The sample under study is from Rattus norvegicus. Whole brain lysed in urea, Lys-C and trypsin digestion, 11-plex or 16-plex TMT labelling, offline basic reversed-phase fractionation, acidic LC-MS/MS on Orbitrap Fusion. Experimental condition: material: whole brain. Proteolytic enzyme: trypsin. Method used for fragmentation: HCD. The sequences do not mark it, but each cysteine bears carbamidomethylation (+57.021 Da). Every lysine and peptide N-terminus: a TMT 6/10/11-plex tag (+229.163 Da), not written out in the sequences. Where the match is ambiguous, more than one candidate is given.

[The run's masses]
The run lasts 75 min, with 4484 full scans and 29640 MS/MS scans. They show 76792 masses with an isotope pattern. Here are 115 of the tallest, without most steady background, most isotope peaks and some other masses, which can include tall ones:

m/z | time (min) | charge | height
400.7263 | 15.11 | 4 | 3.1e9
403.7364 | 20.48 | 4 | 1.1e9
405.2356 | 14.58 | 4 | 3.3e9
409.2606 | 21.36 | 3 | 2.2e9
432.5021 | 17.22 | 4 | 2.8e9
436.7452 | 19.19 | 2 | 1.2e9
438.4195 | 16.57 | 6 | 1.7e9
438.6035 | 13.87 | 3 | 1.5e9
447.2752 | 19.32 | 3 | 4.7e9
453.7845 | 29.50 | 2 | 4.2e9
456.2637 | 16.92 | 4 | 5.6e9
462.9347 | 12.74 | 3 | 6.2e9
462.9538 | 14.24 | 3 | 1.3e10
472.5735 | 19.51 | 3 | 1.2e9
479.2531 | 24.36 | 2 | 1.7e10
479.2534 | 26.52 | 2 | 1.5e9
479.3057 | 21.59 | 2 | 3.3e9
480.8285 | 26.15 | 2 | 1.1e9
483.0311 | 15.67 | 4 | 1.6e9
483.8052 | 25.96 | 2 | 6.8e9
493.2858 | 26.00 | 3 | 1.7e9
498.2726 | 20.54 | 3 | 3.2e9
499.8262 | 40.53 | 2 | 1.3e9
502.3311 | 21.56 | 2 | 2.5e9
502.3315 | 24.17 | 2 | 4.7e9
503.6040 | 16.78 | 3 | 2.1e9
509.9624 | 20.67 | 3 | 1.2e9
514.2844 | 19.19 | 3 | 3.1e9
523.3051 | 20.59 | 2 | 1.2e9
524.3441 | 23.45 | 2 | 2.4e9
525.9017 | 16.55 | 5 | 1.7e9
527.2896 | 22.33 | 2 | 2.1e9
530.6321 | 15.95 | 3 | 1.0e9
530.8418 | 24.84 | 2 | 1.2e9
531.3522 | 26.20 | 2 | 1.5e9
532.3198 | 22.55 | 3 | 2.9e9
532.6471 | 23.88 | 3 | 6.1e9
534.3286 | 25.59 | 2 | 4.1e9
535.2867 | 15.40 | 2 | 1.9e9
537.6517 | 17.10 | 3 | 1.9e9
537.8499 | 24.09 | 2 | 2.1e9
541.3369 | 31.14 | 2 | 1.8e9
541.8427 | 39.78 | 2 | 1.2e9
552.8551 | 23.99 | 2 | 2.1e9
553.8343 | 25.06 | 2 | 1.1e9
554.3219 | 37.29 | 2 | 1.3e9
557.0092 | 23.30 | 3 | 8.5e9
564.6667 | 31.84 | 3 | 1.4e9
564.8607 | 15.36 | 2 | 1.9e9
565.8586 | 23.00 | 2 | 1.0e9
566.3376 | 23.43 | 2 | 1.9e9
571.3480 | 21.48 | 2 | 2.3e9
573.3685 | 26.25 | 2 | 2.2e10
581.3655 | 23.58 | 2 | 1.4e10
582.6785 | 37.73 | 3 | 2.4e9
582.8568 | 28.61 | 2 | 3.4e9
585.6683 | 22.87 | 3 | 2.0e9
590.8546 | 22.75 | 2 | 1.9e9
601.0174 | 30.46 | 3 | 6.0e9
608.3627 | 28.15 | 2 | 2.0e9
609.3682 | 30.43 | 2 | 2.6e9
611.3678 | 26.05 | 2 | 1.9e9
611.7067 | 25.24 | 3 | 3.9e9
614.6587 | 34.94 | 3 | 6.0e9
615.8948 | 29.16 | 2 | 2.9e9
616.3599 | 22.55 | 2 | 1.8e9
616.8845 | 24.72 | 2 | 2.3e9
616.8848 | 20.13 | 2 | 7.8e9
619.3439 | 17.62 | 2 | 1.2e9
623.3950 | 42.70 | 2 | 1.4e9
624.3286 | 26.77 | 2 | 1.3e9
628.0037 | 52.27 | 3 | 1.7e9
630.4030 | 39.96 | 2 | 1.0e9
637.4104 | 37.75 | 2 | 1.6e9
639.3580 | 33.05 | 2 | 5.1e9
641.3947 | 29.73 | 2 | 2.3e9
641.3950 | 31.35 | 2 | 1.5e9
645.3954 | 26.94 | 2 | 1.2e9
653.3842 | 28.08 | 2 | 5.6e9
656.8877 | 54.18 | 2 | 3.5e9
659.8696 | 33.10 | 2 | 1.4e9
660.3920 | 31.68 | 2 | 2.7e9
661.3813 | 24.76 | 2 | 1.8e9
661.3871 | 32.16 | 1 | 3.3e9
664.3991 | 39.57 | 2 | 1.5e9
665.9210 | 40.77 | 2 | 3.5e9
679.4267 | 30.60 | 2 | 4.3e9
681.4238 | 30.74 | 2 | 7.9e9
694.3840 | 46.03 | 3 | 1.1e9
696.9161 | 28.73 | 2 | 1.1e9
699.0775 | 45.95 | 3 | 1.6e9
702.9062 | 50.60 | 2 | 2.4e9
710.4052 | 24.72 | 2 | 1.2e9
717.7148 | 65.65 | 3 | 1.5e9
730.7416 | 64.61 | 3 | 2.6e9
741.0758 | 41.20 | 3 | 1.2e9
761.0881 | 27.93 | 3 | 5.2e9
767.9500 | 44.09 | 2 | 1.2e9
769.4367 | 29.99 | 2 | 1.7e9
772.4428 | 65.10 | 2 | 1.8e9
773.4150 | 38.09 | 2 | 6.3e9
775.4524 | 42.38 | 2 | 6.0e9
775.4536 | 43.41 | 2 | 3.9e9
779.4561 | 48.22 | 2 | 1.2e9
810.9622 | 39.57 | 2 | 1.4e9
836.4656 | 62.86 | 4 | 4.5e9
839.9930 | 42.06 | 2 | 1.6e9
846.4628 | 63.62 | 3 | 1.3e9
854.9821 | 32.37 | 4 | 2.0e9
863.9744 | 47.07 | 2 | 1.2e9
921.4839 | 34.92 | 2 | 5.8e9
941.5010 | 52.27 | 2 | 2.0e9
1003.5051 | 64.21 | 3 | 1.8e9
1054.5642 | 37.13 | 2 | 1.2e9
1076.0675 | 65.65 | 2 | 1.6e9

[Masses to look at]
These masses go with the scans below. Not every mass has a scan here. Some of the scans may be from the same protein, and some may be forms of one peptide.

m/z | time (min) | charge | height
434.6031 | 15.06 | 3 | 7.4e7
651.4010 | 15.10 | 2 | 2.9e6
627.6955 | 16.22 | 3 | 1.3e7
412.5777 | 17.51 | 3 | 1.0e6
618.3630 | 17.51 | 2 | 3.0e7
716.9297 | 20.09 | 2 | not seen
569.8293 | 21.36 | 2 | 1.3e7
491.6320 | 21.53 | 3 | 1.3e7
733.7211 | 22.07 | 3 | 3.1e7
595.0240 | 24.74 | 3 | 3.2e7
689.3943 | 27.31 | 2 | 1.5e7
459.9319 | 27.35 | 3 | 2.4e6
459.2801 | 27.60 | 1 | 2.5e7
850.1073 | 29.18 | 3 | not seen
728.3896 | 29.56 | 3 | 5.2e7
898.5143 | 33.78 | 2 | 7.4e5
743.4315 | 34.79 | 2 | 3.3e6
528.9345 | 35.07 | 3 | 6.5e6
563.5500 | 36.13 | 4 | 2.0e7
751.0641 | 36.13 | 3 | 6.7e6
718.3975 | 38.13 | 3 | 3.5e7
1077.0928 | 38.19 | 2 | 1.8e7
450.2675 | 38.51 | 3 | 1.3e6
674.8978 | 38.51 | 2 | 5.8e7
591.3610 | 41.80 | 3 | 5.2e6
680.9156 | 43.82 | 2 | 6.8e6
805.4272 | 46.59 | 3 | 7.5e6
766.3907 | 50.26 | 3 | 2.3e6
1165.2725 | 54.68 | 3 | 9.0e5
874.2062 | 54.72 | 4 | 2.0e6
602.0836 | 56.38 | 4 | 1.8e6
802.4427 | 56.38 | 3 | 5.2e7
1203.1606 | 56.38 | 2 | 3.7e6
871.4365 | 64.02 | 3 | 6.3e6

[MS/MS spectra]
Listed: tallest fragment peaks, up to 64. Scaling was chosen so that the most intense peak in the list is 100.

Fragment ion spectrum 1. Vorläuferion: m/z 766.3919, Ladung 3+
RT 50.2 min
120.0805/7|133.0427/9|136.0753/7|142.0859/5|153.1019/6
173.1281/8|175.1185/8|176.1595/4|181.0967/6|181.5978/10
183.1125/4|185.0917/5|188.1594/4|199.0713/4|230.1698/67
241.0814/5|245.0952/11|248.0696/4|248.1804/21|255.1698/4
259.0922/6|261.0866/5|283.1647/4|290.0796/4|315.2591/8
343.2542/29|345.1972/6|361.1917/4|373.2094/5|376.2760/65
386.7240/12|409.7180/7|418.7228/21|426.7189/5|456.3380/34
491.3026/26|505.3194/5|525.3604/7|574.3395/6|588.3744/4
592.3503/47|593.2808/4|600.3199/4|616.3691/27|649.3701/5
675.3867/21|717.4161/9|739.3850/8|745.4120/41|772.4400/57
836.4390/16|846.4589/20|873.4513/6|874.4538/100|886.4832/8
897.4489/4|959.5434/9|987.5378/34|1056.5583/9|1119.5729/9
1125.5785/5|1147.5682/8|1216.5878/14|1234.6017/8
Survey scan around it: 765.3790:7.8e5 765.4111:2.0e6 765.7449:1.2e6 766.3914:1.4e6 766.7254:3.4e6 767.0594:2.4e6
Best hit: LLCEELCSLNPM(ox)TDK, secure, 99%
Source protein: DIS3-like exonuclease 2 (Dis3l2, A0A0G2K6W6)
Fragment assignments:
m/z 874.45: b5
m/z 230.17: cleaved tag
m/z 376.28: y1
m/z 772.44: y5-CH4SO
m/z 592.35: y3
m/z 745.41: b4
m/z 987.54: b6
m/z 456.34: b2
m/z 343.25: b1
m/z 616.37: b3
m/z 491.30: y2
m/z 675.39: y4-CH4SO
m/z 418.72: y5 2+
m/z 846.46: a5
m/z 836.44: y5
m/z 1216.59: b8-H2O
m/z 386.72: y5-CH4SO 2+
m/z 245.10: int. PM(ox)
m/z 133.04: imm C(cam)
m/z 717.42: a4
m/z 1119.57: a7
m/z 959.54: a6
m/z 1234.60: b8
m/z 315.26: a1
m/z 886.48: y6-CH4SO
m/z 1147.57: b7
m/z 739.39: y4
m/z 409.72: y5-H2O 2+
m/z 259.09: int. EE
m/z 574.34: y3-H2O
m/z 241.08: int. EE-H2O
m/z 290.08: int. CE
m/z 588.37: a3
m/z 361.19: y4-H2O 2+
m/z 248.07: int. CS

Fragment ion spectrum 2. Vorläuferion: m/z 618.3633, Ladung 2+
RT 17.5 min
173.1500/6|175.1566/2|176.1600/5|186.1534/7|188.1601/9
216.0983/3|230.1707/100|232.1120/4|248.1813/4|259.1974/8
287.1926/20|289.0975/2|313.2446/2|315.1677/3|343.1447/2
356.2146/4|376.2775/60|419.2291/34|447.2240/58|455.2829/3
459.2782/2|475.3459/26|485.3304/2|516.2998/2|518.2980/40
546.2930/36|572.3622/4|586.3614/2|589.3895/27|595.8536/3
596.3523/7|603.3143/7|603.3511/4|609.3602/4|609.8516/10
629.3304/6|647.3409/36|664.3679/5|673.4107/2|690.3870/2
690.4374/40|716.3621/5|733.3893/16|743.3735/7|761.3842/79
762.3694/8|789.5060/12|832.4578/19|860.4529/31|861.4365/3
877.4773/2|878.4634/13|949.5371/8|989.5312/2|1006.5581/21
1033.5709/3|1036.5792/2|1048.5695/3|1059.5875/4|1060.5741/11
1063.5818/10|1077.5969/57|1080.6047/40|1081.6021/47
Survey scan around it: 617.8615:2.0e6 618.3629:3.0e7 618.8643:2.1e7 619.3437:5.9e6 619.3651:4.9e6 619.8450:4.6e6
Best hit: GCVTNVK, secure, 99%
Source protein: Cathepsin S (Ctss, Q02765)
Fragment assignments:
m/z 230.17: cleaved tag
m/z 761.38: b5
m/z 376.28: y1
m/z 447.22: b2
m/z 690.44: y4
m/z 518.30: a3
m/z 546.29: b3
m/z 647.34: b4
m/z 419.23: a2
m/z 860.45: b6
m/z 589.39: y3
m/z 475.35: y2
m/z 287.19: b1
m/z 832.46: a6
m/z 733.39: a5
m/z 789.51: y5
m/z 609.85: parent-NH3 2+
m/z 259.20: a1
m/z 949.54: y6
m/z 743.37: b5-H2O
m/z 629.33: b4-H2O
m/z 609.36: parent-H2O 2+
m/z 572.36: y3-NH3
m/z 315.17: int. VTN
m/z 216.10: int. TN
m/z 673.41: y4-NH3

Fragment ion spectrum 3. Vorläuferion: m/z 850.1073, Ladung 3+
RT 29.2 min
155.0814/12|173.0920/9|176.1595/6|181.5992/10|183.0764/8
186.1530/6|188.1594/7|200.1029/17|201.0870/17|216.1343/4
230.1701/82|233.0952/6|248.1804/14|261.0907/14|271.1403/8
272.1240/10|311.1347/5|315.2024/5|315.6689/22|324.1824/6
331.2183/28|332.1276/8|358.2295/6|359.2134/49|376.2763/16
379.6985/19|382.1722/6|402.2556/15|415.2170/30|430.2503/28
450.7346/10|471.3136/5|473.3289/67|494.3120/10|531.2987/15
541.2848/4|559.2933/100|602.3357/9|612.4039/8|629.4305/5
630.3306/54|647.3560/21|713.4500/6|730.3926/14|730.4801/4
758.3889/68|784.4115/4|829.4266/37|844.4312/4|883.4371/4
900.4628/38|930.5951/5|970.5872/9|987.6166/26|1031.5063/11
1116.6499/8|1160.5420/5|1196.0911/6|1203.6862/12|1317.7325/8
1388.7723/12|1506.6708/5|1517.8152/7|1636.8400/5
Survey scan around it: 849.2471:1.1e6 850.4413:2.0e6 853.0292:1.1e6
Best hit: EAEAQAAMEANSEGSLTRPK, secure, 99%
Source protein: Complexin-1 (Cplx1, P63041)
Fragment assignments:
m/z 559.29: b3
m/z 230.17: cleaved tag
m/z 758.39: b5
m/z 473.33: y2
m/z 630.33: b4
m/z 359.21: b1
m/z 900.46: b7
m/z 829.43: b6
m/z 430.25: b2
m/z 331.22: a1
m/z 987.62: y7
m/z 200.10: int. AQ
m/z 201.09: int. AE
m/z 376.28: y1
m/z 402.26: a2
m/z 531.30: a3
m/z 730.39: a5
m/z 261.09: int. ME
m/z 1388.77: y11
m/z 1203.69: y9
m/z 1031.51: b8
m/z 272.12: int. AEA
m/z 494.31: y7 2+
m/z 173.09: int. AE-CO
m/z 602.34: a4
m/z 970.59: y7-NH3
m/z 271.14: int. AQA
m/z 612.40: y3-NH3
m/z 1116.65: y8
m/z 332.13: int. AME
m/z 183.08: int. AE-H2O
m/z 1317.73: y10
m/z 1517.82: y12
m/z 233.10: int. ME-CO
m/z 713.45: y4-NH3
m/z 930.60: y6
m/z 629.43: y3
m/z 1160.54: b9
m/z 883.44: b7-NH3
m/z 541.28: b3-H2O
m/z 844.43: parent-NH3 3+
m/z 730.48: y4

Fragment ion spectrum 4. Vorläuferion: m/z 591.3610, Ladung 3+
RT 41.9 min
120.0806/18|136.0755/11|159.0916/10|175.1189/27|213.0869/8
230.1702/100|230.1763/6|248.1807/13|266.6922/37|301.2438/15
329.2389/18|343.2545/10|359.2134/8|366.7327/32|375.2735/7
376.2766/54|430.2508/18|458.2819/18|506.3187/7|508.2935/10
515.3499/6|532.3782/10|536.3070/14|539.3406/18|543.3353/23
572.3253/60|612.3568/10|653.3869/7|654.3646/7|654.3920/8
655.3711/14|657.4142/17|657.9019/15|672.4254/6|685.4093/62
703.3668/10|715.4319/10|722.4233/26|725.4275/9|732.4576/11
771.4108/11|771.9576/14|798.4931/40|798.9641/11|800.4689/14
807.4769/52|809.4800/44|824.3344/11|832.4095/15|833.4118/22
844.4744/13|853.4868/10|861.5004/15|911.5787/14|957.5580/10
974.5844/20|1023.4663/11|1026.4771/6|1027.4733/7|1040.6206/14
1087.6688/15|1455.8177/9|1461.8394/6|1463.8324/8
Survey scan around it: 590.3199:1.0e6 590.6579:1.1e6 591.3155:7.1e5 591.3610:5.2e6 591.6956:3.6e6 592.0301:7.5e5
Best hit: VENLLLEAEKR, secure, 99%
Source protein: Rho-associated protein kinase 2 (Rock2, Q62868)
Fragment assignments:
m/z 230.17: cleaved tag
m/z 685.41: b4
m/z 572.33: b3
m/z 798.49: b5
m/z 266.69: y2 2+
m/z 366.73: y4 2+
m/z 175.12: y1
m/z 722.42: y10 2+
m/z 974.58: y6
m/z 458.28: b2
m/z 329.24: b1
m/z 657.41: a4
m/z 301.24: a1
m/z 1087.67: y7
m/z 861.50: y5
m/z 657.90: y9 2+
m/z 911.58: b6
m/z 1040.62: b7
m/z 844.47: y5-NH3
m/z 732.46: y4
m/z 715.43: y4-NH3
m/z 957.56: y6-NH3
m/z 532.38: y2
m/z 515.35: y2-NH3
Likely interfering peptide: EAICEVALDYK (3+), giving y1 376.28, b2 430.25, y2 539.34, b3 543.34, y3 654.36, b4 703.37, b5 832.41

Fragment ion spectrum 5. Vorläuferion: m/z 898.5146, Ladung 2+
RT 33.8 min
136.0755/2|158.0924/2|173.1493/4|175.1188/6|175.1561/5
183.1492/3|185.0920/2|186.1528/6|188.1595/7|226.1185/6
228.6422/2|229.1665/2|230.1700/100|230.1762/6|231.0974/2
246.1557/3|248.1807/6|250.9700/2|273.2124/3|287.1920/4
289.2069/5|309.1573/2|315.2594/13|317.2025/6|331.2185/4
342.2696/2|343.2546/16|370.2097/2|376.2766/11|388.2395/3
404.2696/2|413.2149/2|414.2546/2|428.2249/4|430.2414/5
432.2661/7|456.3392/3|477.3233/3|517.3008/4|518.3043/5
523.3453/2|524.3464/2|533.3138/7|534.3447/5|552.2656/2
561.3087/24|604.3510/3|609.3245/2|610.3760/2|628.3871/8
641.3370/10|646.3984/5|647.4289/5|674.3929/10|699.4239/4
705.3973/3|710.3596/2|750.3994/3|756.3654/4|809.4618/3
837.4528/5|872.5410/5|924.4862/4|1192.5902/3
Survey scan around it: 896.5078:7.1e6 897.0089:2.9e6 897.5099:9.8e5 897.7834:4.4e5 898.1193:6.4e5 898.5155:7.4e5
Best hit: TTELYSPQLGTK, secure, 99%
Source protein: Phosphodiesterase (Pde8b, A0A8I5ZTX5)
Fragment assignments:
m/z 230.17: cleaved tag
m/z 561.31: b3
m/z 376.28: y1
m/z 674.39: b4
m/z 533.31: a3
m/z 432.27: b2
m/z 872.54: y6
m/z 647.43: y4
m/z 534.34: y3
m/z 646.40: a4
m/z 837.45: b5
m/z 331.22: b1
m/z 924.49: b6
m/z 477.32: y2
m/z 809.46: a5
m/z 136.08: imm Y
m/z 414.25: b2-H2O
m/z 404.27: a2

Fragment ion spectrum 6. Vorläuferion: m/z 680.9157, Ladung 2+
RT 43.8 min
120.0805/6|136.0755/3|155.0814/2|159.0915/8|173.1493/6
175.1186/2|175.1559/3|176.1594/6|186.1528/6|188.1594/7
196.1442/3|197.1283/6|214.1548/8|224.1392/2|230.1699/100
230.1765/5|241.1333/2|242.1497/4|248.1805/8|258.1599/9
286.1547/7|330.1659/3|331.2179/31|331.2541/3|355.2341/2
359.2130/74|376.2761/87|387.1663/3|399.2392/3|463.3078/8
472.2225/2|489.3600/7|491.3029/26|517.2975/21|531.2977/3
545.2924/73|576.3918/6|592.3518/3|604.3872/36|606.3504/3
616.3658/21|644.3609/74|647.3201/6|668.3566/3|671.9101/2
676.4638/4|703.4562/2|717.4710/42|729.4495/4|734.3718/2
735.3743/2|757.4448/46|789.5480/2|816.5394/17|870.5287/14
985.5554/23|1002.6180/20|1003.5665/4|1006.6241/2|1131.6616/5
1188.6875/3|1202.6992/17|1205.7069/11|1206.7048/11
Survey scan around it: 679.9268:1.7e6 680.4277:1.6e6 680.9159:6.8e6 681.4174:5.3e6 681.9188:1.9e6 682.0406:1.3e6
Best hit: EWVIIDK, favoured, 80%; else EWVLLDK, outside chance, 20%
Leucine and isoleucine cannot be told apart here.
Source protein: non-specific serine/threonine protein kinase (Ttbk1, A0A8I5ZQS3)
Fragment assignments under the best match:
m/z 230.17: cleaved tag
m/z 376.28: y1
m/z 359.21: b1
m/z 644.36: b3
m/z 545.29: b2
m/z 757.44: b4
m/z 717.47: y4
m/z 604.39: y3
m/z 331.22: a1
m/z 491.30: y2
m/z 985.56: b6
m/z 517.30: a2
m/z 616.37: a3
m/z 1002.62: y6
m/z 816.54: y5
m/z 870.53: b5
m/z 258.16: int. WV-CO
m/z 159.09: imm W
m/z 286.15: int. WV
m/z 729.45: a4
m/z 399.24: int. WVI
m/z 671.91: parent-H2O 2+

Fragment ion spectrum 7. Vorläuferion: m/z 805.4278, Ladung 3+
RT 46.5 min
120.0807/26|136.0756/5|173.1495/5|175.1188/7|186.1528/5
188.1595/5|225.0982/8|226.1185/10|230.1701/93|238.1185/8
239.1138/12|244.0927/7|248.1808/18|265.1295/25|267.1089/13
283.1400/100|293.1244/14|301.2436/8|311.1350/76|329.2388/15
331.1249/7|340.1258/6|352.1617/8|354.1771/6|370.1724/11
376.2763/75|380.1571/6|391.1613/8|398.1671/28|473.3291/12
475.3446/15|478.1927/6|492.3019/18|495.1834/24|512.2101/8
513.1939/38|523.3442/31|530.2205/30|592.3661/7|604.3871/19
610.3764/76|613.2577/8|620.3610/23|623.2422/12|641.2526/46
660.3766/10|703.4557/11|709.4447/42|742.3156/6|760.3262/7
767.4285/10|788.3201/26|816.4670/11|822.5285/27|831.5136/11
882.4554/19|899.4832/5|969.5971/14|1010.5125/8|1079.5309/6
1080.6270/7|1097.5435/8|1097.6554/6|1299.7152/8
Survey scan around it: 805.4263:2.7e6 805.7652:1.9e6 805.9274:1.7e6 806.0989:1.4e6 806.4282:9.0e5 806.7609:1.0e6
Best hit: VYQFDQSFNPQGAVEVK, secure, 99%
Source protein: Leucine-rich repeat-containing protein 7 (Lrrc7, P70587)
Fragment assignments:
m/z 283.14: int. PQG
m/z 230.17: cleaved tag
m/z 376.28: y1
m/z 120.08: imm F
m/z 620.36: b3
m/z 604.39: y3
m/z 882.46: b5
m/z 492.30: b2
m/z 475.34: y2
m/z 329.24: b1
m/z 831.51: y6
m/z 703.46: y4
m/z 767.43: b4
m/z 301.24: a1
m/z 1299.72: y10-H2O
m/z 1010.51: b6
m/z 1097.54: b7
m/z 391.16: int. QFD
m/z 592.37: a3
m/z 331.12: int. DQS
m/z 478.19: int. FDQS
m/z 354.18: int. PQGA
m/z 1079.53: b7-H2O
m/z 136.08: imm Y

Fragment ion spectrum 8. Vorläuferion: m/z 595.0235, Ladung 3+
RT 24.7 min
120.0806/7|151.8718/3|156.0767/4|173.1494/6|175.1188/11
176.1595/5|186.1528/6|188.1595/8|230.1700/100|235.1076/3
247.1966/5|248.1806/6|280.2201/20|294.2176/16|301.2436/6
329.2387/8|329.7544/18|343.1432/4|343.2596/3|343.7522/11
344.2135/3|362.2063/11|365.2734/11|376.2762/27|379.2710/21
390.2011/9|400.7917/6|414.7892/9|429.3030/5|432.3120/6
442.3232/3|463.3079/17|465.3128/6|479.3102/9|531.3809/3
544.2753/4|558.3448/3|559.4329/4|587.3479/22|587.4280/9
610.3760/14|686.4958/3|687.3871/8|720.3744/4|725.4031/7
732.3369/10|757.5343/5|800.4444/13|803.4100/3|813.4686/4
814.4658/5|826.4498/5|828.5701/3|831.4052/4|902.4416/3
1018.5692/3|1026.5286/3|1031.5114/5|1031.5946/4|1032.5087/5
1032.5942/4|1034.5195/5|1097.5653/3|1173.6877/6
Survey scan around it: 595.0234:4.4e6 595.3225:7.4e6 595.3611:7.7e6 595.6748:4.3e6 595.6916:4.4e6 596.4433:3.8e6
Best hit: KVAAETDFSK, secure, 99%
Source protein: SRC kinase signaling inhibitor 1 (Srcin1, Q9QXY2)
Fragment assignments:
m/z 230.17: cleaved tag
m/z 376.28: y1
m/z 587.35: b7 2+
m/z 379.27: b3 2+
m/z 463.31: y2
m/z 294.22: b1 2+
m/z 610.38: y3
m/z 343.75: b2 2+
m/z 587.43: b1
m/z 479.31: b5 2+
m/z 414.79: b4 2+
m/z 120.08: imm F
m/z 725.40: y4
m/z 1173.69: b7
m/z 826.45: y5
m/z 757.53: b3
m/z 559.43: a1
m/z 686.50: b2
m/z 1026.53: y7
m/z 1097.57: y8
m/z 828.57: b4

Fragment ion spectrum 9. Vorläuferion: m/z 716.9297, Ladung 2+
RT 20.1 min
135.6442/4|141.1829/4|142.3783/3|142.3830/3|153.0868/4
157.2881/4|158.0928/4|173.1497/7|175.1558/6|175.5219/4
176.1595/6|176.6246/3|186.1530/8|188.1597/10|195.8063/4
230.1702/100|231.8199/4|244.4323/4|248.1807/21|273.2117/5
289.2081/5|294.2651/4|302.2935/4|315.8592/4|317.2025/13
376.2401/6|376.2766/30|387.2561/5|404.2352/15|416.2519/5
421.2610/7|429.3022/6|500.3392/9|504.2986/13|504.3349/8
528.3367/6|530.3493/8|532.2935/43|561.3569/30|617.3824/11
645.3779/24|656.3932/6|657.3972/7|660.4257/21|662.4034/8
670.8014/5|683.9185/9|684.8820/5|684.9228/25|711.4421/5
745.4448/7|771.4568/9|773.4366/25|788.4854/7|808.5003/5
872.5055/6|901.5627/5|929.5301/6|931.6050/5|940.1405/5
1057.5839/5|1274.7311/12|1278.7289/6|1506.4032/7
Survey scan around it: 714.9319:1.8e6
Best hit: SSQLQVGQK, secure, 99%
Source protein: 5-hydroxytryptamine receptor 2A (Htr2a, P14842)
Fragment assignments:
m/z 230.17: cleaved tag
m/z 532.29: b3
m/z 376.28: y1
m/z 561.36: y3
m/z 773.44: b5
m/z 645.38: b4
m/z 660.43: y4
m/z 404.24: b2
m/z 504.30: a3
m/z 317.20: b1
m/z 617.38: a4
m/z 771.46: y5-NH3
m/z 504.33: y2
m/z 788.49: y5
m/z 745.44: a5
m/z 929.53: b7
m/z 376.24: a2
m/z 872.51: b6
m/z 1057.58: b8
m/z 289.21: a1
m/z 901.56: y6

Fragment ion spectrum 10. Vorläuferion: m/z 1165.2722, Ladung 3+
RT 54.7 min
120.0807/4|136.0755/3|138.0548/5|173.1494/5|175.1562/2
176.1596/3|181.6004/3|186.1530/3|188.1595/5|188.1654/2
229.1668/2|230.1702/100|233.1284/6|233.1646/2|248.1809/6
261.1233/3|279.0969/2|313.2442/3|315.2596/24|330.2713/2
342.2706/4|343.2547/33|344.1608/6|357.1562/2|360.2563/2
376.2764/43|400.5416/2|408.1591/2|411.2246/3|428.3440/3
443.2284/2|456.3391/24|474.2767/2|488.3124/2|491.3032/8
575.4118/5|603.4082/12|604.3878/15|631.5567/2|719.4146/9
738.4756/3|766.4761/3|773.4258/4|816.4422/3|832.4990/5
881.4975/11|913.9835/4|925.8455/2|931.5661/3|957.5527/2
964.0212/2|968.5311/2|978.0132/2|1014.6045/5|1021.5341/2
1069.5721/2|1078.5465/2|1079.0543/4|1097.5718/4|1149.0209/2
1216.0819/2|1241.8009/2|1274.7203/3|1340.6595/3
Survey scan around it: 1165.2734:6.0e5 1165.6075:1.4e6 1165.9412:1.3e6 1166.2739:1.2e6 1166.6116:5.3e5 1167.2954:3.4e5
Best hit: ILFYDSEQDKEQSNPYM(ox)VLDIDK, secure, 99%
Source protein: Rho-associated protein kinase 2 (Rock2, Q62868)
Fragment assignments:
m/z 230.17: cleaved tag
m/z 376.28: y1
m/z 343.25: b1
m/z 315.26: a1
m/z 456.34: b2
m/z 604.39: y3
m/z 603.41: b3
m/z 881.50: b5
m/z 719.41: y4
m/z 491.30: y2
m/z 233.13: int. PY-CO
m/z 832.50: y5
m/z 575.41: a3
m/z 1014.60: y7-CH4SO
m/z 1079.05: b14 2+ iso1
m/z 1097.57: b7
m/z 913.98: b11 2+
m/z 120.08: imm F
m/z 1340.66: b9
m/z 738.48: a4
m/z 136.08: imm Y
m/z 261.12: int. PY
m/z 931.57: y6
m/z 428.34: a2
m/z 766.48: b4
m/z 1274.72: y9-CH4SO
m/z 968.53: b6
m/z 408.16: int. PYM(ox)
m/z 1078.55: b14 2+
m/z 1021.53: b13 2+
m/z 978.01: b12 2+
m/z 1069.57: a7
m/z 474.28: y2-NH3
m/z 279.10: int. YD

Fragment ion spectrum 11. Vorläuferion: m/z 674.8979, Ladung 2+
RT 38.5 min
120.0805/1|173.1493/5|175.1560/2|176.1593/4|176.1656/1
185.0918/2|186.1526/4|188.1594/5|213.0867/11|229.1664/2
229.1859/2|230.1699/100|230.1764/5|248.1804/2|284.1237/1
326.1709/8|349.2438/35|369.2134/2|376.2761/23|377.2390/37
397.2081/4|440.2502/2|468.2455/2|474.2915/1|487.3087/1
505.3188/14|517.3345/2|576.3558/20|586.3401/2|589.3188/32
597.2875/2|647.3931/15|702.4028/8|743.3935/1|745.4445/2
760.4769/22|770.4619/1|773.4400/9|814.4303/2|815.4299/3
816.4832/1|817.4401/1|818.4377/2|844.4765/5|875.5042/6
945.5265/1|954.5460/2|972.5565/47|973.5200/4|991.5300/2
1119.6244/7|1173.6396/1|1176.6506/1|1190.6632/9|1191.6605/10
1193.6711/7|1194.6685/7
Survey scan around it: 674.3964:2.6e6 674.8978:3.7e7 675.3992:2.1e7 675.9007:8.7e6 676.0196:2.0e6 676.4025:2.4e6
Best hit: FPDLAAEK, secure, 99%
Source protein: Coiled-coil domain-containing protein 25 (Ccdc25, D4AAU6)
Fragment assignments:
m/z 230.17: cleaved tag
m/z 972.56: y7
m/z 377.24: b1
m/z 349.24: a1
m/z 589.32: b3
m/z 376.28: y1
m/z 760.48: y5
m/z 576.36: y3
m/z 647.39: y4
m/z 505.32: y2
m/z 213.09: int. PD
m/z 773.44: b5
m/z 326.17: int. PDL
m/z 702.40: b4
m/z 875.50: y6
m/z 844.48: b6
m/z 397.21: int. PDLA
m/z 973.52: b7
m/z 954.55: y7-H2O
m/z 468.25: int. PDLAA
m/z 745.44: a5
m/z 185.09: int. PD-CO
m/z 597.29: int. PDLAAE
m/z 945.53: a7
m/z 487.31: y2-H2O
m/z 474.29: b2
m/z 120.08: imm F
m/z 816.48: a6

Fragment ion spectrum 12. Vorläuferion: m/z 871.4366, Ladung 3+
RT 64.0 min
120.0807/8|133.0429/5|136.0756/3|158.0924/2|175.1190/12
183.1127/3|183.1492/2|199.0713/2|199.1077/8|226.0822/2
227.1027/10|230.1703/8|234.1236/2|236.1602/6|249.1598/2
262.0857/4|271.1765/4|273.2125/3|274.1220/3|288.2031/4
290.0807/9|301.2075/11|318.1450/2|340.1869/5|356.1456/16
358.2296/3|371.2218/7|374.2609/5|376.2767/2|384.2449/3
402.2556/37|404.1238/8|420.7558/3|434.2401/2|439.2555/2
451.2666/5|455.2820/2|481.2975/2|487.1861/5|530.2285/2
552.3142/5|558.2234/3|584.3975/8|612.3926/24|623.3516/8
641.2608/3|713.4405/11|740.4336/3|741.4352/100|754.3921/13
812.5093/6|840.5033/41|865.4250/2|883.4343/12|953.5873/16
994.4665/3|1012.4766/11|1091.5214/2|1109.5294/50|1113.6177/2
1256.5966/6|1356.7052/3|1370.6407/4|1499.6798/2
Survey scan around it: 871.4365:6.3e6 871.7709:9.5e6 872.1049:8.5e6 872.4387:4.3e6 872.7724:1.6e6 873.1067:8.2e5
Best hit: ATPIEVLCENFPEEMATYLR, secure, 99%
Source protein: Casein kinase I isoform gamma-3 (Csnk1g3, Q62763)
Fragment assignments:
m/z 741.44: b5
m/z 1109.53: y9
m/z 840.50: b6
m/z 402.26: b2
m/z 612.39: b4
m/z 356.15: int. PEE
m/z 953.59: b7
m/z 754.39: y6
m/z 883.43: y7
m/z 175.12: y1
m/z 301.21: b1
m/z 713.44: a5
m/z 1012.48: y8
m/z 227.10: int. PE
m/z 290.08: int. CE
m/z 584.40: a4
m/z 623.35: y5
m/z 230.17: cleaved tag
m/z 404.12: int. CEN
m/z 199.11: int. TP
m/z 120.08: imm F
m/z 812.51: a6
m/z 1256.60: y10
m/z 552.31: y4
m/z 374.26: a2
m/z 451.27: y3
m/z 487.19: int. PEEM
m/z 133.04: imm C(cam)
m/z 340.19: int. PIE
m/z 288.20: y2
m/z 271.18: y2-NH3
m/z 1370.64: y11
m/z 262.09: int. CE-CO
m/z 274.12: int. LC
m/z 273.21: a1
m/z 558.22: int. PEEMA
m/z 384.24: b2-H2O
m/z 1356.71: b10
m/z 136.08: imm Y
m/z 994.47: y8-H2O
m/z 1113.62: b8
m/z 439.26: int. PIEV
m/z 865.43: parent-H2O 3+
m/z 158.09: y1-NH3
m/z 481.30: b3-H2O
m/z 1499.68: y12
m/z 434.24: y3-NH3
m/z 1091.52: y9-H2O

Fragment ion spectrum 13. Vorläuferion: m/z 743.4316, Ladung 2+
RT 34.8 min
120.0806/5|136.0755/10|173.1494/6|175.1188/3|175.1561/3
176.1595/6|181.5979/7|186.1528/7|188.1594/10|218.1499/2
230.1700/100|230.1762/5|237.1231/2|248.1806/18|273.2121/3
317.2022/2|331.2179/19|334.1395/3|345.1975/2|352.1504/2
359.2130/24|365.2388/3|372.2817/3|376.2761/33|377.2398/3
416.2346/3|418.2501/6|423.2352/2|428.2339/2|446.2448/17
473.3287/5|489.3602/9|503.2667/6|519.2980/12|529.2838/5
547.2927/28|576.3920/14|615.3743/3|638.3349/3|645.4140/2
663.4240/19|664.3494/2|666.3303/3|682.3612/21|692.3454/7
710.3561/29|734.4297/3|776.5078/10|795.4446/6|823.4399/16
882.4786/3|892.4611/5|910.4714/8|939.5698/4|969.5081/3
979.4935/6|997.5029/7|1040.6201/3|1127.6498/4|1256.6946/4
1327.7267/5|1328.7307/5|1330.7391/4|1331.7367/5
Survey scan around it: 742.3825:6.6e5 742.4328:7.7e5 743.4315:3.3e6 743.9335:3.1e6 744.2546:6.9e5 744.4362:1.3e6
Best hit: ESTYLSSLK, secure, 99%
Source protein: Ngfi-A binding protein 2, isoform CRA_a (Nab2, A6HQW5)
Fragment assignments:
m/z 230.17: cleaved tag
m/z 376.28: y1
m/z 710.36: b4
m/z 547.29: b3
m/z 359.21: b1
m/z 682.36: a4
m/z 331.22: a1
m/z 663.42: y4
m/z 446.24: b2
m/z 823.44: b5
m/z 576.39: y3
m/z 519.30: a3
m/z 776.51: y5
m/z 136.08: imm Y
m/z 489.36: y2
m/z 910.47: b6
m/z 692.35: b4-H2O
m/z 997.50: b7
m/z 795.44: a5
m/z 979.49: b7-H2O
m/z 418.25: a2
m/z 529.28: b3-H2O
m/z 892.46: b6-H2O
m/z 1127.65: y8
m/z 939.57: y6
m/z 882.48: a6
m/z 334.14: int. STY-H2O
m/z 969.51: a7
m/z 1040.62: y7
m/z 734.43: parent-H2O 2+
m/z 428.23: b2-H2O
m/z 352.15: int. STY
m/z 645.41: y4-H2O

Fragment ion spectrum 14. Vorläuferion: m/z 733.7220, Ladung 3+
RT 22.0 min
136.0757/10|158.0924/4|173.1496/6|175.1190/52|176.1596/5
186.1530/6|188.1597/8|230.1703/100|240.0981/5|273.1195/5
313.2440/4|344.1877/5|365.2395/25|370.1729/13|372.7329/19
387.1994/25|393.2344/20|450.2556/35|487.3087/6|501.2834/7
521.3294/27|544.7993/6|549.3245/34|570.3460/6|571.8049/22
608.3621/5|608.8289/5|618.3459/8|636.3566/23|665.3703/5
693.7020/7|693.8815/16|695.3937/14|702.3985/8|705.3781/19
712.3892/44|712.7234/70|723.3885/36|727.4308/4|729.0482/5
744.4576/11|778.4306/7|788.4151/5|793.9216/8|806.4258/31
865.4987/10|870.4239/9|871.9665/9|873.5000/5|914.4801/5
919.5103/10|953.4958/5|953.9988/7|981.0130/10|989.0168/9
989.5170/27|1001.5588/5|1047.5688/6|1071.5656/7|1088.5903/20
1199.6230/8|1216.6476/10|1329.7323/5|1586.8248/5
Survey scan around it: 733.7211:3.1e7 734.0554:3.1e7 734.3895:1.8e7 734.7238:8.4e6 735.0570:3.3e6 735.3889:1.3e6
Best hit: YGVSSM(ox)IQSQEKPDR, secure, 99%
Source protein: Aspartate--tRNA ligase, cytoplasmic (Dars1, P15178)
Fragment assignments:
m/z 230.17: cleaved tag
m/z 712.72: parent-CH4SO 3+ iso1
m/z 175.12: y1
m/z 712.39: parent-CH4SO 3+
m/z 723.39: b5
m/z 450.26: b2
m/z 549.32: b3
m/z 806.43: b6-CH4SO
m/z 521.33: a3
m/z 365.24: a1
m/z 387.20: y3
m/z 636.36: b4
m/z 393.23: b1
m/z 1088.59: y7
m/z 372.73: y4 2+
m/z 705.38: b5-H2O
m/z 695.39: a5
m/z 370.17: y3-NH3
m/z 744.46: y4
m/z 919.51: b7-CH4SO
m/z 136.08: imm Y
m/z 1216.65: y8
m/z 870.42: b6
m/z 702.40: int. SQEK
m/z 1199.62: y8-NH3
m/z 618.35: b4-H2O
m/z 501.28: y6 2+
m/z 1071.57: y7-NH3
m/z 1047.57: b8-CH4SO
m/z 544.80: y7 2+
m/z 570.35: int. KPD
m/z 487.31: int. EK
m/z 873.50: y5
m/z 608.83: y8 2+
m/z 1001.56: y6
m/z 273.12: y2-NH3
m/z 665.37: y9 2+
m/z 608.36: a4
m/z 1329.73: y9
m/z 727.43: y4-NH3
m/z 158.09: y1-NH3

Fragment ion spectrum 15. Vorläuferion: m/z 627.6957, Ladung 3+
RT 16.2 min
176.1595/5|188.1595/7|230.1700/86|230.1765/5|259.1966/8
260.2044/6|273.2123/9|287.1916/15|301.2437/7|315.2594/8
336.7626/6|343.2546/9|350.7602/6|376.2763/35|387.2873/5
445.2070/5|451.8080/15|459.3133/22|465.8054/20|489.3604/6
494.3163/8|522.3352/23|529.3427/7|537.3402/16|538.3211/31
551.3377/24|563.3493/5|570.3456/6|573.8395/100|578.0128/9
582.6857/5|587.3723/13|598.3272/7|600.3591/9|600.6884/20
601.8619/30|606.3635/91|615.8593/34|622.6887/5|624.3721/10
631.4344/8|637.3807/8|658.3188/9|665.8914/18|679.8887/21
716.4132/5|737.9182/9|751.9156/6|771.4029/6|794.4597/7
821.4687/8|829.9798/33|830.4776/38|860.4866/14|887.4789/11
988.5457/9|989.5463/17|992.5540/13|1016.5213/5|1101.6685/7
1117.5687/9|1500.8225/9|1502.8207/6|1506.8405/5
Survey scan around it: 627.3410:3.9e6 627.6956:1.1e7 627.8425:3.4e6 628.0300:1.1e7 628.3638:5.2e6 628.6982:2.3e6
Best hit: LKTEGNEQM(ox)K, secure, 99%
Source protein: Small glutamine-rich tetratricopeptide repeat-containing protein alpha (Sgta, O70593)
Fragment assignments:
m/z 606.36: parent-CH4SO 3+
m/z 230.17: cleaved tag
m/z 376.28: y1
m/z 615.86: b7 2+
m/z 551.34: b6 2+
m/z 459.31: y2-CH4SO
m/z 679.89: b8 2+
m/z 465.81: b4 2+
m/z 587.37: y3-CH4SO
m/z 887.48: y6-CH4SO
m/z 343.25: b1
m/z 1117.57: y8-CH4SO
m/z 494.32: b5 2+
m/z 315.26: a1
m/z 1101.67: b6
m/z 350.76: b2 2+
m/z 1016.52: y7-CH4SO
m/z 716.41: y4-CH4SO

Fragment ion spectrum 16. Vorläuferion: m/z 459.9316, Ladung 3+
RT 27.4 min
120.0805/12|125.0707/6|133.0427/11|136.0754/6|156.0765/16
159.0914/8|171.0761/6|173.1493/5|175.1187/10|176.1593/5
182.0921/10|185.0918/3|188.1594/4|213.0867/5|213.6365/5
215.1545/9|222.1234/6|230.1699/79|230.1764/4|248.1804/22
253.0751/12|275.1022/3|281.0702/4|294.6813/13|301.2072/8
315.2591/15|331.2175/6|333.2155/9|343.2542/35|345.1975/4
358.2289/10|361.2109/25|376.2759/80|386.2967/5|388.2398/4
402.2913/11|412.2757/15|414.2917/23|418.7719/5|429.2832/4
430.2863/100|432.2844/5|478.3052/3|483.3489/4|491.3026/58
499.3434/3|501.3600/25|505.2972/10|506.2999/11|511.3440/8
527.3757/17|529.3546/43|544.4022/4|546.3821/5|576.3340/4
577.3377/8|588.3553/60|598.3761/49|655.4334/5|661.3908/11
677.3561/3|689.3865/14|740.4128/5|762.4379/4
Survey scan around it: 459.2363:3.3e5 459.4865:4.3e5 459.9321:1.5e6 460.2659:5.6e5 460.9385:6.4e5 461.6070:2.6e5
Best hit: LSVCTPDK, secure, 99%
Source protein: DIS3-like exonuclease 2 (Dis3l2, A0A0G2K6W6)
Fragment assignments:
m/z 430.29: b2
m/z 376.28: y1
m/z 230.17: cleaved tag
m/z 588.36: y3
m/z 491.30: y2
m/z 529.35: b3
m/z 343.25: b1
m/z 501.36: a3
m/z 315.26: a1
m/z 412.28: b2-H2O
m/z 689.39: b4
m/z 294.68: y3 2+
m/z 661.39: a4
m/z 402.29: a2
m/z 133.04: imm C(cam)
m/z 511.34: b3-H2O
m/z 213.09: int. PD
m/z 185.09: int. PD-CO

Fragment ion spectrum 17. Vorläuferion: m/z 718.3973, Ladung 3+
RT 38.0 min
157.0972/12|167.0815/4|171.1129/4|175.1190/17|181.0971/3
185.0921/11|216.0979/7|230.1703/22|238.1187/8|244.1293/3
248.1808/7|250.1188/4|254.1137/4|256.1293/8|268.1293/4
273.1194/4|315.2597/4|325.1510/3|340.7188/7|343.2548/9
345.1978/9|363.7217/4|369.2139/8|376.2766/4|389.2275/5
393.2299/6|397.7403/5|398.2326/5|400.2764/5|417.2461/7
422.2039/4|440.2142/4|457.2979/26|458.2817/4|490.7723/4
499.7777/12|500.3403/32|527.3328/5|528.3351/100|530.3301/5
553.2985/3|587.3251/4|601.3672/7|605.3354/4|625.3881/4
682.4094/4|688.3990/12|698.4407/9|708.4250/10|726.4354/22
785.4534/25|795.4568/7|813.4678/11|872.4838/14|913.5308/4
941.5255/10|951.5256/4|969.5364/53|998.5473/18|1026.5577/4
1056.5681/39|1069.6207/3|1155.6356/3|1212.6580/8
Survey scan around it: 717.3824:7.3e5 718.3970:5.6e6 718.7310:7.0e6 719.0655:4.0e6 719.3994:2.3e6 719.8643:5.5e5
Best hit: LGGAPTSQGVSPSPSAILER, secure, 99%
Source protein: SRC kinase signaling inhibitor 1 (Srcin1, Q9QXY2)
Fragment assignments:
m/z 528.34: b4
m/z 969.54: y9
m/z 1056.57: y10
m/z 500.34: a4
m/z 457.30: b3
m/z 785.45: y7
m/z 726.44: b6
m/z 230.17: cleaved tag
m/z 998.55: b9
m/z 175.12: y1
m/z 872.48: y8
m/z 157.10: int. GV
m/z 688.40: y6
m/z 813.47: b7
m/z 185.09: int. SP
m/z 941.53: b8
m/z 708.43: b6-H2O
m/z 343.25: b1
m/z 698.44: a6
m/z 369.21: int. PSAI
m/z 1212.66: y12
m/z 238.12: int. PSA-H2O
m/z 256.13: int. PSA
m/z 795.46: b7-H2O
m/z 601.37: y5
m/z 417.25: y3
m/z 216.10: int. SQ
m/z 393.23: y7 2+
m/z 400.28: b2
m/z 530.33: y4
m/z 913.53: a8
m/z 273.12: int. SQG
m/z 315.26: a1
m/z 951.53: y9-H2O
m/z 167.08: int. SP-H2O
m/z 440.21: int. PSPSA
m/z 625.39: b5
m/z 1155.64: y11
m/z 244.13: int. GVS
m/z 553.30: int. PSPSAI

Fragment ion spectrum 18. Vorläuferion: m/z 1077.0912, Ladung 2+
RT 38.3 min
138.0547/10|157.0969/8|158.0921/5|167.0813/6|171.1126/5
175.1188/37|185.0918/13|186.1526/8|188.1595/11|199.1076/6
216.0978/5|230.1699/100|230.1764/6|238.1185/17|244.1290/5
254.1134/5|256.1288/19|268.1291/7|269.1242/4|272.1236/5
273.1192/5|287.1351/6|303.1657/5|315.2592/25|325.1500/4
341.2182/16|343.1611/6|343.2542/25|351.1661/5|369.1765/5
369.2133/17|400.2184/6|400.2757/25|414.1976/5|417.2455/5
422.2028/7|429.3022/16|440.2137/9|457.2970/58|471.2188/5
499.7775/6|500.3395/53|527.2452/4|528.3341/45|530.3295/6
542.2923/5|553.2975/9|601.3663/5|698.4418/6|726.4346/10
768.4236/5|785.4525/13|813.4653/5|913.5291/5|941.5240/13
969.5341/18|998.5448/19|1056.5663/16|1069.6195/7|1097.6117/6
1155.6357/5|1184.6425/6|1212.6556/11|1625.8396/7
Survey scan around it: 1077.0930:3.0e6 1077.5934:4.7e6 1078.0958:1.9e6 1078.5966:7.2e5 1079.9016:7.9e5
Same neutral mass as scan 17, in a different charge state and at about the same time. The peaks in common include that scan's y3, y4, y5, y7, y9, y10, y11 and y12.
Best hit: LGGAPTSQGVSPSPSAILER, secure, 99%
Source protein: SRC kinase signaling inhibitor 1 (Srcin1, Q9QXY2)
Fragment assignments:
m/z 230.17: cleaved tag
m/z 457.30: b3
m/z 500.34: a4
m/z 528.33: b4
m/z 175.12: y1
m/z 315.26: a1
m/z 400.28: b2
m/z 343.25: b1
m/z 256.13: int. PSA
m/z 998.54: b9
m/z 969.53: y9
m/z 369.21: int. PSAI
m/z 238.12: int. PSA-H2O
m/z 429.30: a3
m/z 1056.57: y10
m/z 785.45: y7
m/z 941.52: b8
m/z 185.09: int. SP
m/z 1212.66: y12
m/z 726.43: b6
m/z 440.21: int. PSPSA
m/z 553.30: int. PSPSAI
m/z 157.10: int. GV
m/z 1069.62: a10
m/z 1625.84: y16
m/z 400.22: y3-NH3
m/z 1097.61: b10
m/z 199.11: int. PT
m/z 530.33: y4
m/z 343.16: int. SPSA
m/z 698.44: a6
m/z 287.14: y2-NH3
m/z 167.08: int. SP-H2O
m/z 1184.64: b11
m/z 273.12: int. SQG
m/z 813.47: b7
m/z 254.11: int. SPS-H2O
m/z 471.22: int. PTSQG
m/z 1155.64: y11
m/z 414.20: int. PTSQ
m/z 158.09: y1-NH3
m/z 369.18: int. SPSP
m/z 171.11: int. PT-CO
m/z 244.13: int. GVS
m/z 216.10: int. SQ
m/z 913.53: a8
m/z 417.25: y3
m/z 601.37: y5
m/z 272.12: int. SPS
m/z 768.42: y7-NH3

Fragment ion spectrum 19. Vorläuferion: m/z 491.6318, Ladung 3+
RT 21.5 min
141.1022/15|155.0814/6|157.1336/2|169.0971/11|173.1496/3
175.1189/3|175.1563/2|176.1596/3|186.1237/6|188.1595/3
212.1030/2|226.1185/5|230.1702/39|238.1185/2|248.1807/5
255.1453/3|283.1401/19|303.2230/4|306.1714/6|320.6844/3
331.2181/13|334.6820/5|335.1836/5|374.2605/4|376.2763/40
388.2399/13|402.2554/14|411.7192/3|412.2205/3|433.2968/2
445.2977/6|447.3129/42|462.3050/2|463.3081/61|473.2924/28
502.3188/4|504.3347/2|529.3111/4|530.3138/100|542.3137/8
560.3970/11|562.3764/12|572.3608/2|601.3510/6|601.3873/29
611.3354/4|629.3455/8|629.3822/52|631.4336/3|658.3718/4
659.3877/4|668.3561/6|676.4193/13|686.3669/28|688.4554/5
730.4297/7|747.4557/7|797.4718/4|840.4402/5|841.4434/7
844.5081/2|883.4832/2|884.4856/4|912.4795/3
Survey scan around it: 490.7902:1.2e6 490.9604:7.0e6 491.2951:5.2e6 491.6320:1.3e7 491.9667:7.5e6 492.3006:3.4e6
Best hit: TAAGVPANVSK, secure, 99%
Source protein: RALBP1 associated Eps domain containing 1 (Reps1, A0ABK0LDV5)
Fragment assignments:
m/z 530.31: b4
m/z 463.31: y2
m/z 629.38: b5
m/z 376.28: y1
m/z 230.17: cleaved tag
m/z 601.39: a5
m/z 473.29: b3
m/z 283.14: int. PAN
m/z 141.10: int. PA-CO
m/z 402.26: b2
m/z 331.22: b1
m/z 676.42: y4
m/z 562.38: y3
m/z 169.10: int. PA
m/z 747.46: y5
m/z 730.43: y5-NH3
m/z 445.30: a3
m/z 659.39: y4-NH3
m/z 502.32: a4
m/z 303.22: a1
m/z 797.47: b7
m/z 374.26: a2
m/z 844.51: y6

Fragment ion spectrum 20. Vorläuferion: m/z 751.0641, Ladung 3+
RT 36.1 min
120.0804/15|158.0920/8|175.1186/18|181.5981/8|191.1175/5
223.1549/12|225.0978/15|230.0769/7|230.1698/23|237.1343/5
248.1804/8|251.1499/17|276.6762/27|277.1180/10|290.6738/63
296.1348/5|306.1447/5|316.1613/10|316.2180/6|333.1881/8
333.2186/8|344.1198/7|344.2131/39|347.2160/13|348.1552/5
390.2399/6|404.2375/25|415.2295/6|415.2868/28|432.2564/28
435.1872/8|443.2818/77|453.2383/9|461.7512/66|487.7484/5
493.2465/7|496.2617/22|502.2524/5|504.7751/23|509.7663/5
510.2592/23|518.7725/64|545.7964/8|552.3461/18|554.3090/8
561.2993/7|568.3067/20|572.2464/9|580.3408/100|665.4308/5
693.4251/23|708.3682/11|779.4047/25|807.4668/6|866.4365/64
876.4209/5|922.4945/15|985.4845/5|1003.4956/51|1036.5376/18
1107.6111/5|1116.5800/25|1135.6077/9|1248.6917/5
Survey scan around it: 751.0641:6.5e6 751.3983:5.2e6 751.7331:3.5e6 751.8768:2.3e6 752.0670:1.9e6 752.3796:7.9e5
Best hit: NVHINDNVLHSAFEVGTR, secure, 99%
Source protein: GDP-L-fucose synthase (Gfus, G3V762)
Fragment assignments:
m/z 580.34: b3
m/z 443.28: b2
m/z 461.75: b6 2+
m/z 518.77: b7 2+
m/z 866.44: y8
m/z 290.67: b3 2+
m/z 1003.50: y9
m/z 344.21: b1
m/z 415.29: a2
m/z 432.26: y4
m/z 1116.58: y10
m/z 404.24: b5 2+
m/z 779.40: y7
m/z 510.26: b7-NH3 2+
m/z 693.43: b4
m/z 230.17: cleaved tag
m/z 568.31: b8 2+
m/z 1036.54: b7
m/z 175.12: y1
m/z 552.35: a3
m/z 251.15: int. HI
m/z 225.10: int. HS
m/z 120.08: imm F
m/z 922.49: b6
m/z 347.22: b4 2+
m/z 223.15: int. HI-CO
m/z 708.37: y6
m/z 316.16: y3-NH3
m/z 277.12: int. FE
m/z 453.24: b6-NH3 2+
m/z 1135.61: b8
m/z 333.19: y3
m/z 158.09: y1-NH3
m/z 435.19: int. SAFE
m/z 230.08: int. ND
m/z 493.25: y9-H2O 2+
m/z 561.30: y5
m/z 344.12: int. NDN
m/z 415.23: y4-NH3
m/z 316.22: a1
m/z 807.47: b5
m/z 985.48: y9-H2O
m/z 1248.69: b9
m/z 1107.61: a8
m/z 306.14: int. SAF
m/z 509.77: b7-H2O 2+
m/z 237.13: int. VH
m/z 296.13: int. HSA
m/z 665.43: a4
m/z 502.25: y9 2+
m/z 348.16: int. AFE

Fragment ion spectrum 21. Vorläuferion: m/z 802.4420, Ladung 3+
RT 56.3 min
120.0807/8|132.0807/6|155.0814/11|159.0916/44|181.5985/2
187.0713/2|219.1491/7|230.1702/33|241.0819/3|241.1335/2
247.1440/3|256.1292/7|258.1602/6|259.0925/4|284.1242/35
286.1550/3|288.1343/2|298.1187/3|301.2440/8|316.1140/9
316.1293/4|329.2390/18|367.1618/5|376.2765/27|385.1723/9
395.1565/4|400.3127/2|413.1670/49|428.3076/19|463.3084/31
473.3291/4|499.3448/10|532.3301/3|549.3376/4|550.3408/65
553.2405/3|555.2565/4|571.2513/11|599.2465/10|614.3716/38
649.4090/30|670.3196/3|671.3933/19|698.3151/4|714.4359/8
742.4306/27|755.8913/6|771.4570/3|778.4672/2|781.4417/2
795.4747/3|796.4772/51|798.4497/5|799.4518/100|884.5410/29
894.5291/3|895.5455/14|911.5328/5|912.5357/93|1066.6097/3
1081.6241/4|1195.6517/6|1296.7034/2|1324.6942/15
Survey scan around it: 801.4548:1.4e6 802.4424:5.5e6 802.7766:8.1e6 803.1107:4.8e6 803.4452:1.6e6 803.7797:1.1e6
Best hit: VVADGAGLPGEEWVFVSSK, secure, 99%
Source protein: GDP-L-fucose synthase (Gfus, G3V762)
Fragment assignments:
m/z 799.45: b7
m/z 912.54: b8
m/z 550.34: y3
m/z 796.48: y5
m/z 413.17: int. PGEE
m/z 159.09: imm W
m/z 614.37: b4
m/z 284.12: int. PGE
m/z 230.17: cleaved tag
m/z 463.31: y2
m/z 649.41: y4
m/z 884.54: a8
m/z 376.28: y1
m/z 742.43: b6
m/z 428.31: b2
m/z 671.39: b5
m/z 329.24: b1
m/z 1324.69: b12
m/z 895.55: y6
m/z 155.08: int. PG
m/z 599.25: int. PGEEW
m/z 499.34: b3
m/z 316.11: int. GEE
m/z 120.08: imm F
m/z 714.44: a6
m/z 301.24: a1
m/z 219.15: int. VF-CO
m/z 258.16: int. WV-CO
m/z 1195.65: b11
m/z 259.09: int. EE
m/z 1081.62: y7
m/z 698.32: int. PGEEWV
m/z 316.13: int. EW
m/z 894.53: b8-H2O
m/z 241.08: int. EE-H2O
m/z 298.12: int. EW-H2O
m/z 247.14: int. VF
m/z 532.33: y3-H2O
m/z 771.46: a7
m/z 286.16: int. WV
m/z 1066.61: b10
m/z 187.07: int. AD
m/z 288.13: int. EW-CO
m/z 781.44: b7-H2O
m/z 778.47: y5-H2O
m/z 1296.70: a12
m/z 400.31: a2

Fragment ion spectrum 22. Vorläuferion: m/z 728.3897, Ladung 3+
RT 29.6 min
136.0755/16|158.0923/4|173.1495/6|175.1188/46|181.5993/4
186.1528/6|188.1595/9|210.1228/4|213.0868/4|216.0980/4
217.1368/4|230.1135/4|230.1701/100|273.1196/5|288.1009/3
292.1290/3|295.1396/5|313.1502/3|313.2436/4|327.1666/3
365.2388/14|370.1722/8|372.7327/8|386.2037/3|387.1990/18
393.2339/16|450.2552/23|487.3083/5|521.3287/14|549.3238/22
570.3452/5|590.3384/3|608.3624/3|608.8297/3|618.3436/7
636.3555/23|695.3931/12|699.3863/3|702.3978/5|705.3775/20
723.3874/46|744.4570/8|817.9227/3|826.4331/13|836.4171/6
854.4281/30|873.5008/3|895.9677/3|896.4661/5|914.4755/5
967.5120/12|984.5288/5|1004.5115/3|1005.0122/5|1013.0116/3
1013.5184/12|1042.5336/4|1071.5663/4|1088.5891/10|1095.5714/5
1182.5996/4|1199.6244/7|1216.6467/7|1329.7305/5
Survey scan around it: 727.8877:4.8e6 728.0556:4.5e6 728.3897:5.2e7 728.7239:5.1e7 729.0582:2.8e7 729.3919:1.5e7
Against scan 14, this peptide measures about 16.00 Da lighter. Shared peaks include scan 14's y3, y4, y4 2+, y5, y7, y8, y8 2+ and y9. Shifted by that mass: that scan's b6 to 854.43.
Best hit: YGVSSMIQSQEKPDR, secure, 99%
Source protein: Aspartate--tRNA ligase, cytoplasmic (Dars1, P15178)
Fragment assignments:
m/z 230.17: cleaved tag
m/z 723.39: b5
m/z 175.12: y1
m/z 854.43: b6
m/z 636.36: b4
m/z 450.26: b2
m/z 549.32: b3
m/z 705.38: b5-H2O
m/z 387.20: y3
m/z 136.08: imm Y
m/z 393.23: b1
m/z 365.24: a1
m/z 521.33: a3
m/z 826.43: a6
m/z 695.39: a5
m/z 967.51: b7
m/z 1088.59: y7
m/z 744.46: y4
m/z 370.17: y3-NH3
m/z 372.73: y4 2+
m/z 1216.65: y8
m/z 1199.62: y8-NH3
m/z 618.34: b4-H2O
m/z 836.42: b6-H2O
m/z 1095.57: b8
m/z 487.31: int. EK
m/z 570.35: int. KPD
m/z 273.12: y2-NH3
m/z 702.40: int. SQEK
m/z 896.47: y14 2+ iso1
m/z 984.53: y6-NH3
m/z 1329.73: y9
m/z 1071.57: y7-NH3
m/z 158.09: y1-NH3
m/z 216.10: int. QS
m/z 1182.60: b9
m/z 213.09: int. PD
m/z 699.39: int. EKPD
m/z 608.83: y8 2+
m/z 895.97: y14 2+
m/z 817.92: y12 2+
m/z 608.36: a4
m/z 873.50: y5

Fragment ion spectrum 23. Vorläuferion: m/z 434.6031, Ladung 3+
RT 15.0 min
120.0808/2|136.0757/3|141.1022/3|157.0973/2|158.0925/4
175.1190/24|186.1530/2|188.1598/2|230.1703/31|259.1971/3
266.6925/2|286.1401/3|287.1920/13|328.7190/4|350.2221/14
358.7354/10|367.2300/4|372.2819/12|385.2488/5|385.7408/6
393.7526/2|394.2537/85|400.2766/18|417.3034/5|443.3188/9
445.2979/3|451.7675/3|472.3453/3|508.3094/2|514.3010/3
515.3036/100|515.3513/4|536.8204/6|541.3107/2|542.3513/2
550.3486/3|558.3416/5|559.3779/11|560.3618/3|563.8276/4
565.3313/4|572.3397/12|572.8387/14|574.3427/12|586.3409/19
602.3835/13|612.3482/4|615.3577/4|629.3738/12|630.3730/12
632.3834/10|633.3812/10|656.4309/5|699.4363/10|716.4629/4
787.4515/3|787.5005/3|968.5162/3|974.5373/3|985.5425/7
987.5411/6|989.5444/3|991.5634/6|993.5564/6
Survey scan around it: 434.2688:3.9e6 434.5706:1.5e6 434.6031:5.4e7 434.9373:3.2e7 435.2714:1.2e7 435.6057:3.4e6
Best hit: GLDAPSKR, secure, 99%
Source protein: SRC kinase signaling inhibitor 1 (Srcin1, Q9QXY2)
Fragment assignments:
m/z 515.30: b3
m/z 394.25: y5 2+
m/z 230.17: cleaved tag
m/z 175.12: y1
m/z 586.34: b4
m/z 400.28: b2
m/z 350.22: y4-NH3 2+
m/z 287.19: b1
m/z 602.38: y3-NH3
m/z 372.28: a2
m/z 358.74: y4 2+
m/z 699.44: y4-NH3
m/z 385.74: y5-NH3 2+
m/z 558.34: a4
m/z 385.25: y5-H2O 2+
m/z 417.30: int. SK-CO
m/z 716.46: y4
m/z 515.35: y2-NH3
m/z 158.09: y1-NH3
m/z 445.30: int. SK
m/z 451.77: y6 2+
m/z 787.50: y5
m/z 259.20: a1
m/z 542.35: int. PSK
m/z 266.69: y2 2+
m/z 508.31: y7 2+

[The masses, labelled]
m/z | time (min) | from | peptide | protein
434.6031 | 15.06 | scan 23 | GLDAPSKR | Srcin1
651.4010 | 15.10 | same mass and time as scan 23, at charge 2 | GLDAPSKR | Srcin1
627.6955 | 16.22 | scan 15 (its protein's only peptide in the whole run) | LKTEGNEQM(ox)K | Sgta (rests on one peptide)
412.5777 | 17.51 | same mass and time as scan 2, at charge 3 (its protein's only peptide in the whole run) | GCVTNVK | Ctss (rests on one peptide)
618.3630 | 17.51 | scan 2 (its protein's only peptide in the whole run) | GCVTNVK | Ctss (rests on one peptide)
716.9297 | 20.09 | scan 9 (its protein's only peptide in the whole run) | SSQLQVGQK | Htr2a (rests on one peptide)
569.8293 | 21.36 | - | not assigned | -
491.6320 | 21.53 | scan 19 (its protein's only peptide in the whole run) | TAAGVPANVSK | Reps1 (rests on one peptide)
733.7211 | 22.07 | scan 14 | YGVSSM(ox)IQSQEKPDR | Dars1
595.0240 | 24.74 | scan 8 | KVAAETDFSK | Srcin1
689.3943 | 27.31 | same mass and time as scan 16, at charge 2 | LSVCTPDK | Dis3l2
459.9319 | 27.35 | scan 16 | LSVCTPDK | Dis3l2
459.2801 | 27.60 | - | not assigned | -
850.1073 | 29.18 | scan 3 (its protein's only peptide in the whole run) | EAEAQAAMEANSEGSLTRPK | Cplx1 (rests on one peptide)
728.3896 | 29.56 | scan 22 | YGVSSMIQSQEKPDR | Dars1
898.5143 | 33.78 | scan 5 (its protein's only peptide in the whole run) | TTELYSPQLGTK | Pde8b (rests on one peptide)
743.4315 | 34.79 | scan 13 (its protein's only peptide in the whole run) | ESTYLSSLK | Nab2 (rests on one peptide)
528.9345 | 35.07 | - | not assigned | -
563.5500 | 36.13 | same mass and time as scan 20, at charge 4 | NVHINDNVLHSAFEVGTR | Gfus
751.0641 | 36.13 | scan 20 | NVHINDNVLHSAFEVGTR | Gfus
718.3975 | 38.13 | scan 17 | LGGAPTSQGVSPSPSAILER | Srcin1
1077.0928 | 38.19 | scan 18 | LGGAPTSQGVSPSPSAILER | Srcin1
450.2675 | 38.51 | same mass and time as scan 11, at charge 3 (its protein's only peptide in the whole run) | FPDLAAEK | Ccdc25 (rests on one peptide)
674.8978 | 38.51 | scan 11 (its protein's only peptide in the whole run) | FPDLAAEK | Ccdc25 (rests on one peptide)
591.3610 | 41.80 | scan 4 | VENLLLEAEKR | Rock2
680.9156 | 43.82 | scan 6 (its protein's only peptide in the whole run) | EWVIIDK (I or L uncertain) | Ttbk1 (rests on one peptide)
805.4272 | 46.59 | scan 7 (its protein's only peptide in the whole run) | VYQFDQSFNPQGAVEVK | Lrrc7 (rests on one peptide)
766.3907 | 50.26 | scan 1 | LLCEELCSLNPM(ox)TDK | Dis3l2
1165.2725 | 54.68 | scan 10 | ILFYDSEQDKEQSNPYM(ox)VLDIDK | Rock2
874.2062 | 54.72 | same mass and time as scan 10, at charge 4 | ILFYDSEQDKEQSNPYM(ox)VLDIDK | Rock2
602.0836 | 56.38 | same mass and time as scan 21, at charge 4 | VVADGAGLPGEEWVFVSSK | Gfus
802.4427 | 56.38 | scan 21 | VVADGAGLPGEEWVFVSSK | Gfus
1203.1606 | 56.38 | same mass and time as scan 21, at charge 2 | VVADGAGLPGEEWVFVSSK | Gfus
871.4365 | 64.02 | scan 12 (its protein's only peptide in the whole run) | ATPIEVLCENFPEEMATYLR | Csnk1g3 (rests on one peptide)

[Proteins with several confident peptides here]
- Scans 1 and 16: 2 peptides of DIS3-like exonuclease 2 (Dis3l2, A0A0G2K6W6). These scans cover residues 205-212 and 459-473 of its 890 residues.
- Scans 4 and 10: 2 peptides of Rho-associated protein kinase 2 (Rock2, Q62868). These scans cover residues 750-760 and 1182-1204 of its 1388 residues.
- Scans 8, 17, 18 and 23: 3 peptides of SRC kinase signaling inhibitor 1 (Srcin1, Q9QXY2). These scans cover residues 387-406, 881-890 and 927-934 of its 1197 residues.
- Scans 20 and 21: 2 peptides of GDP-L-fucose synthase (Gfus, G3V762). These scans cover residues 26-44 and 90-107 of its 351 residues.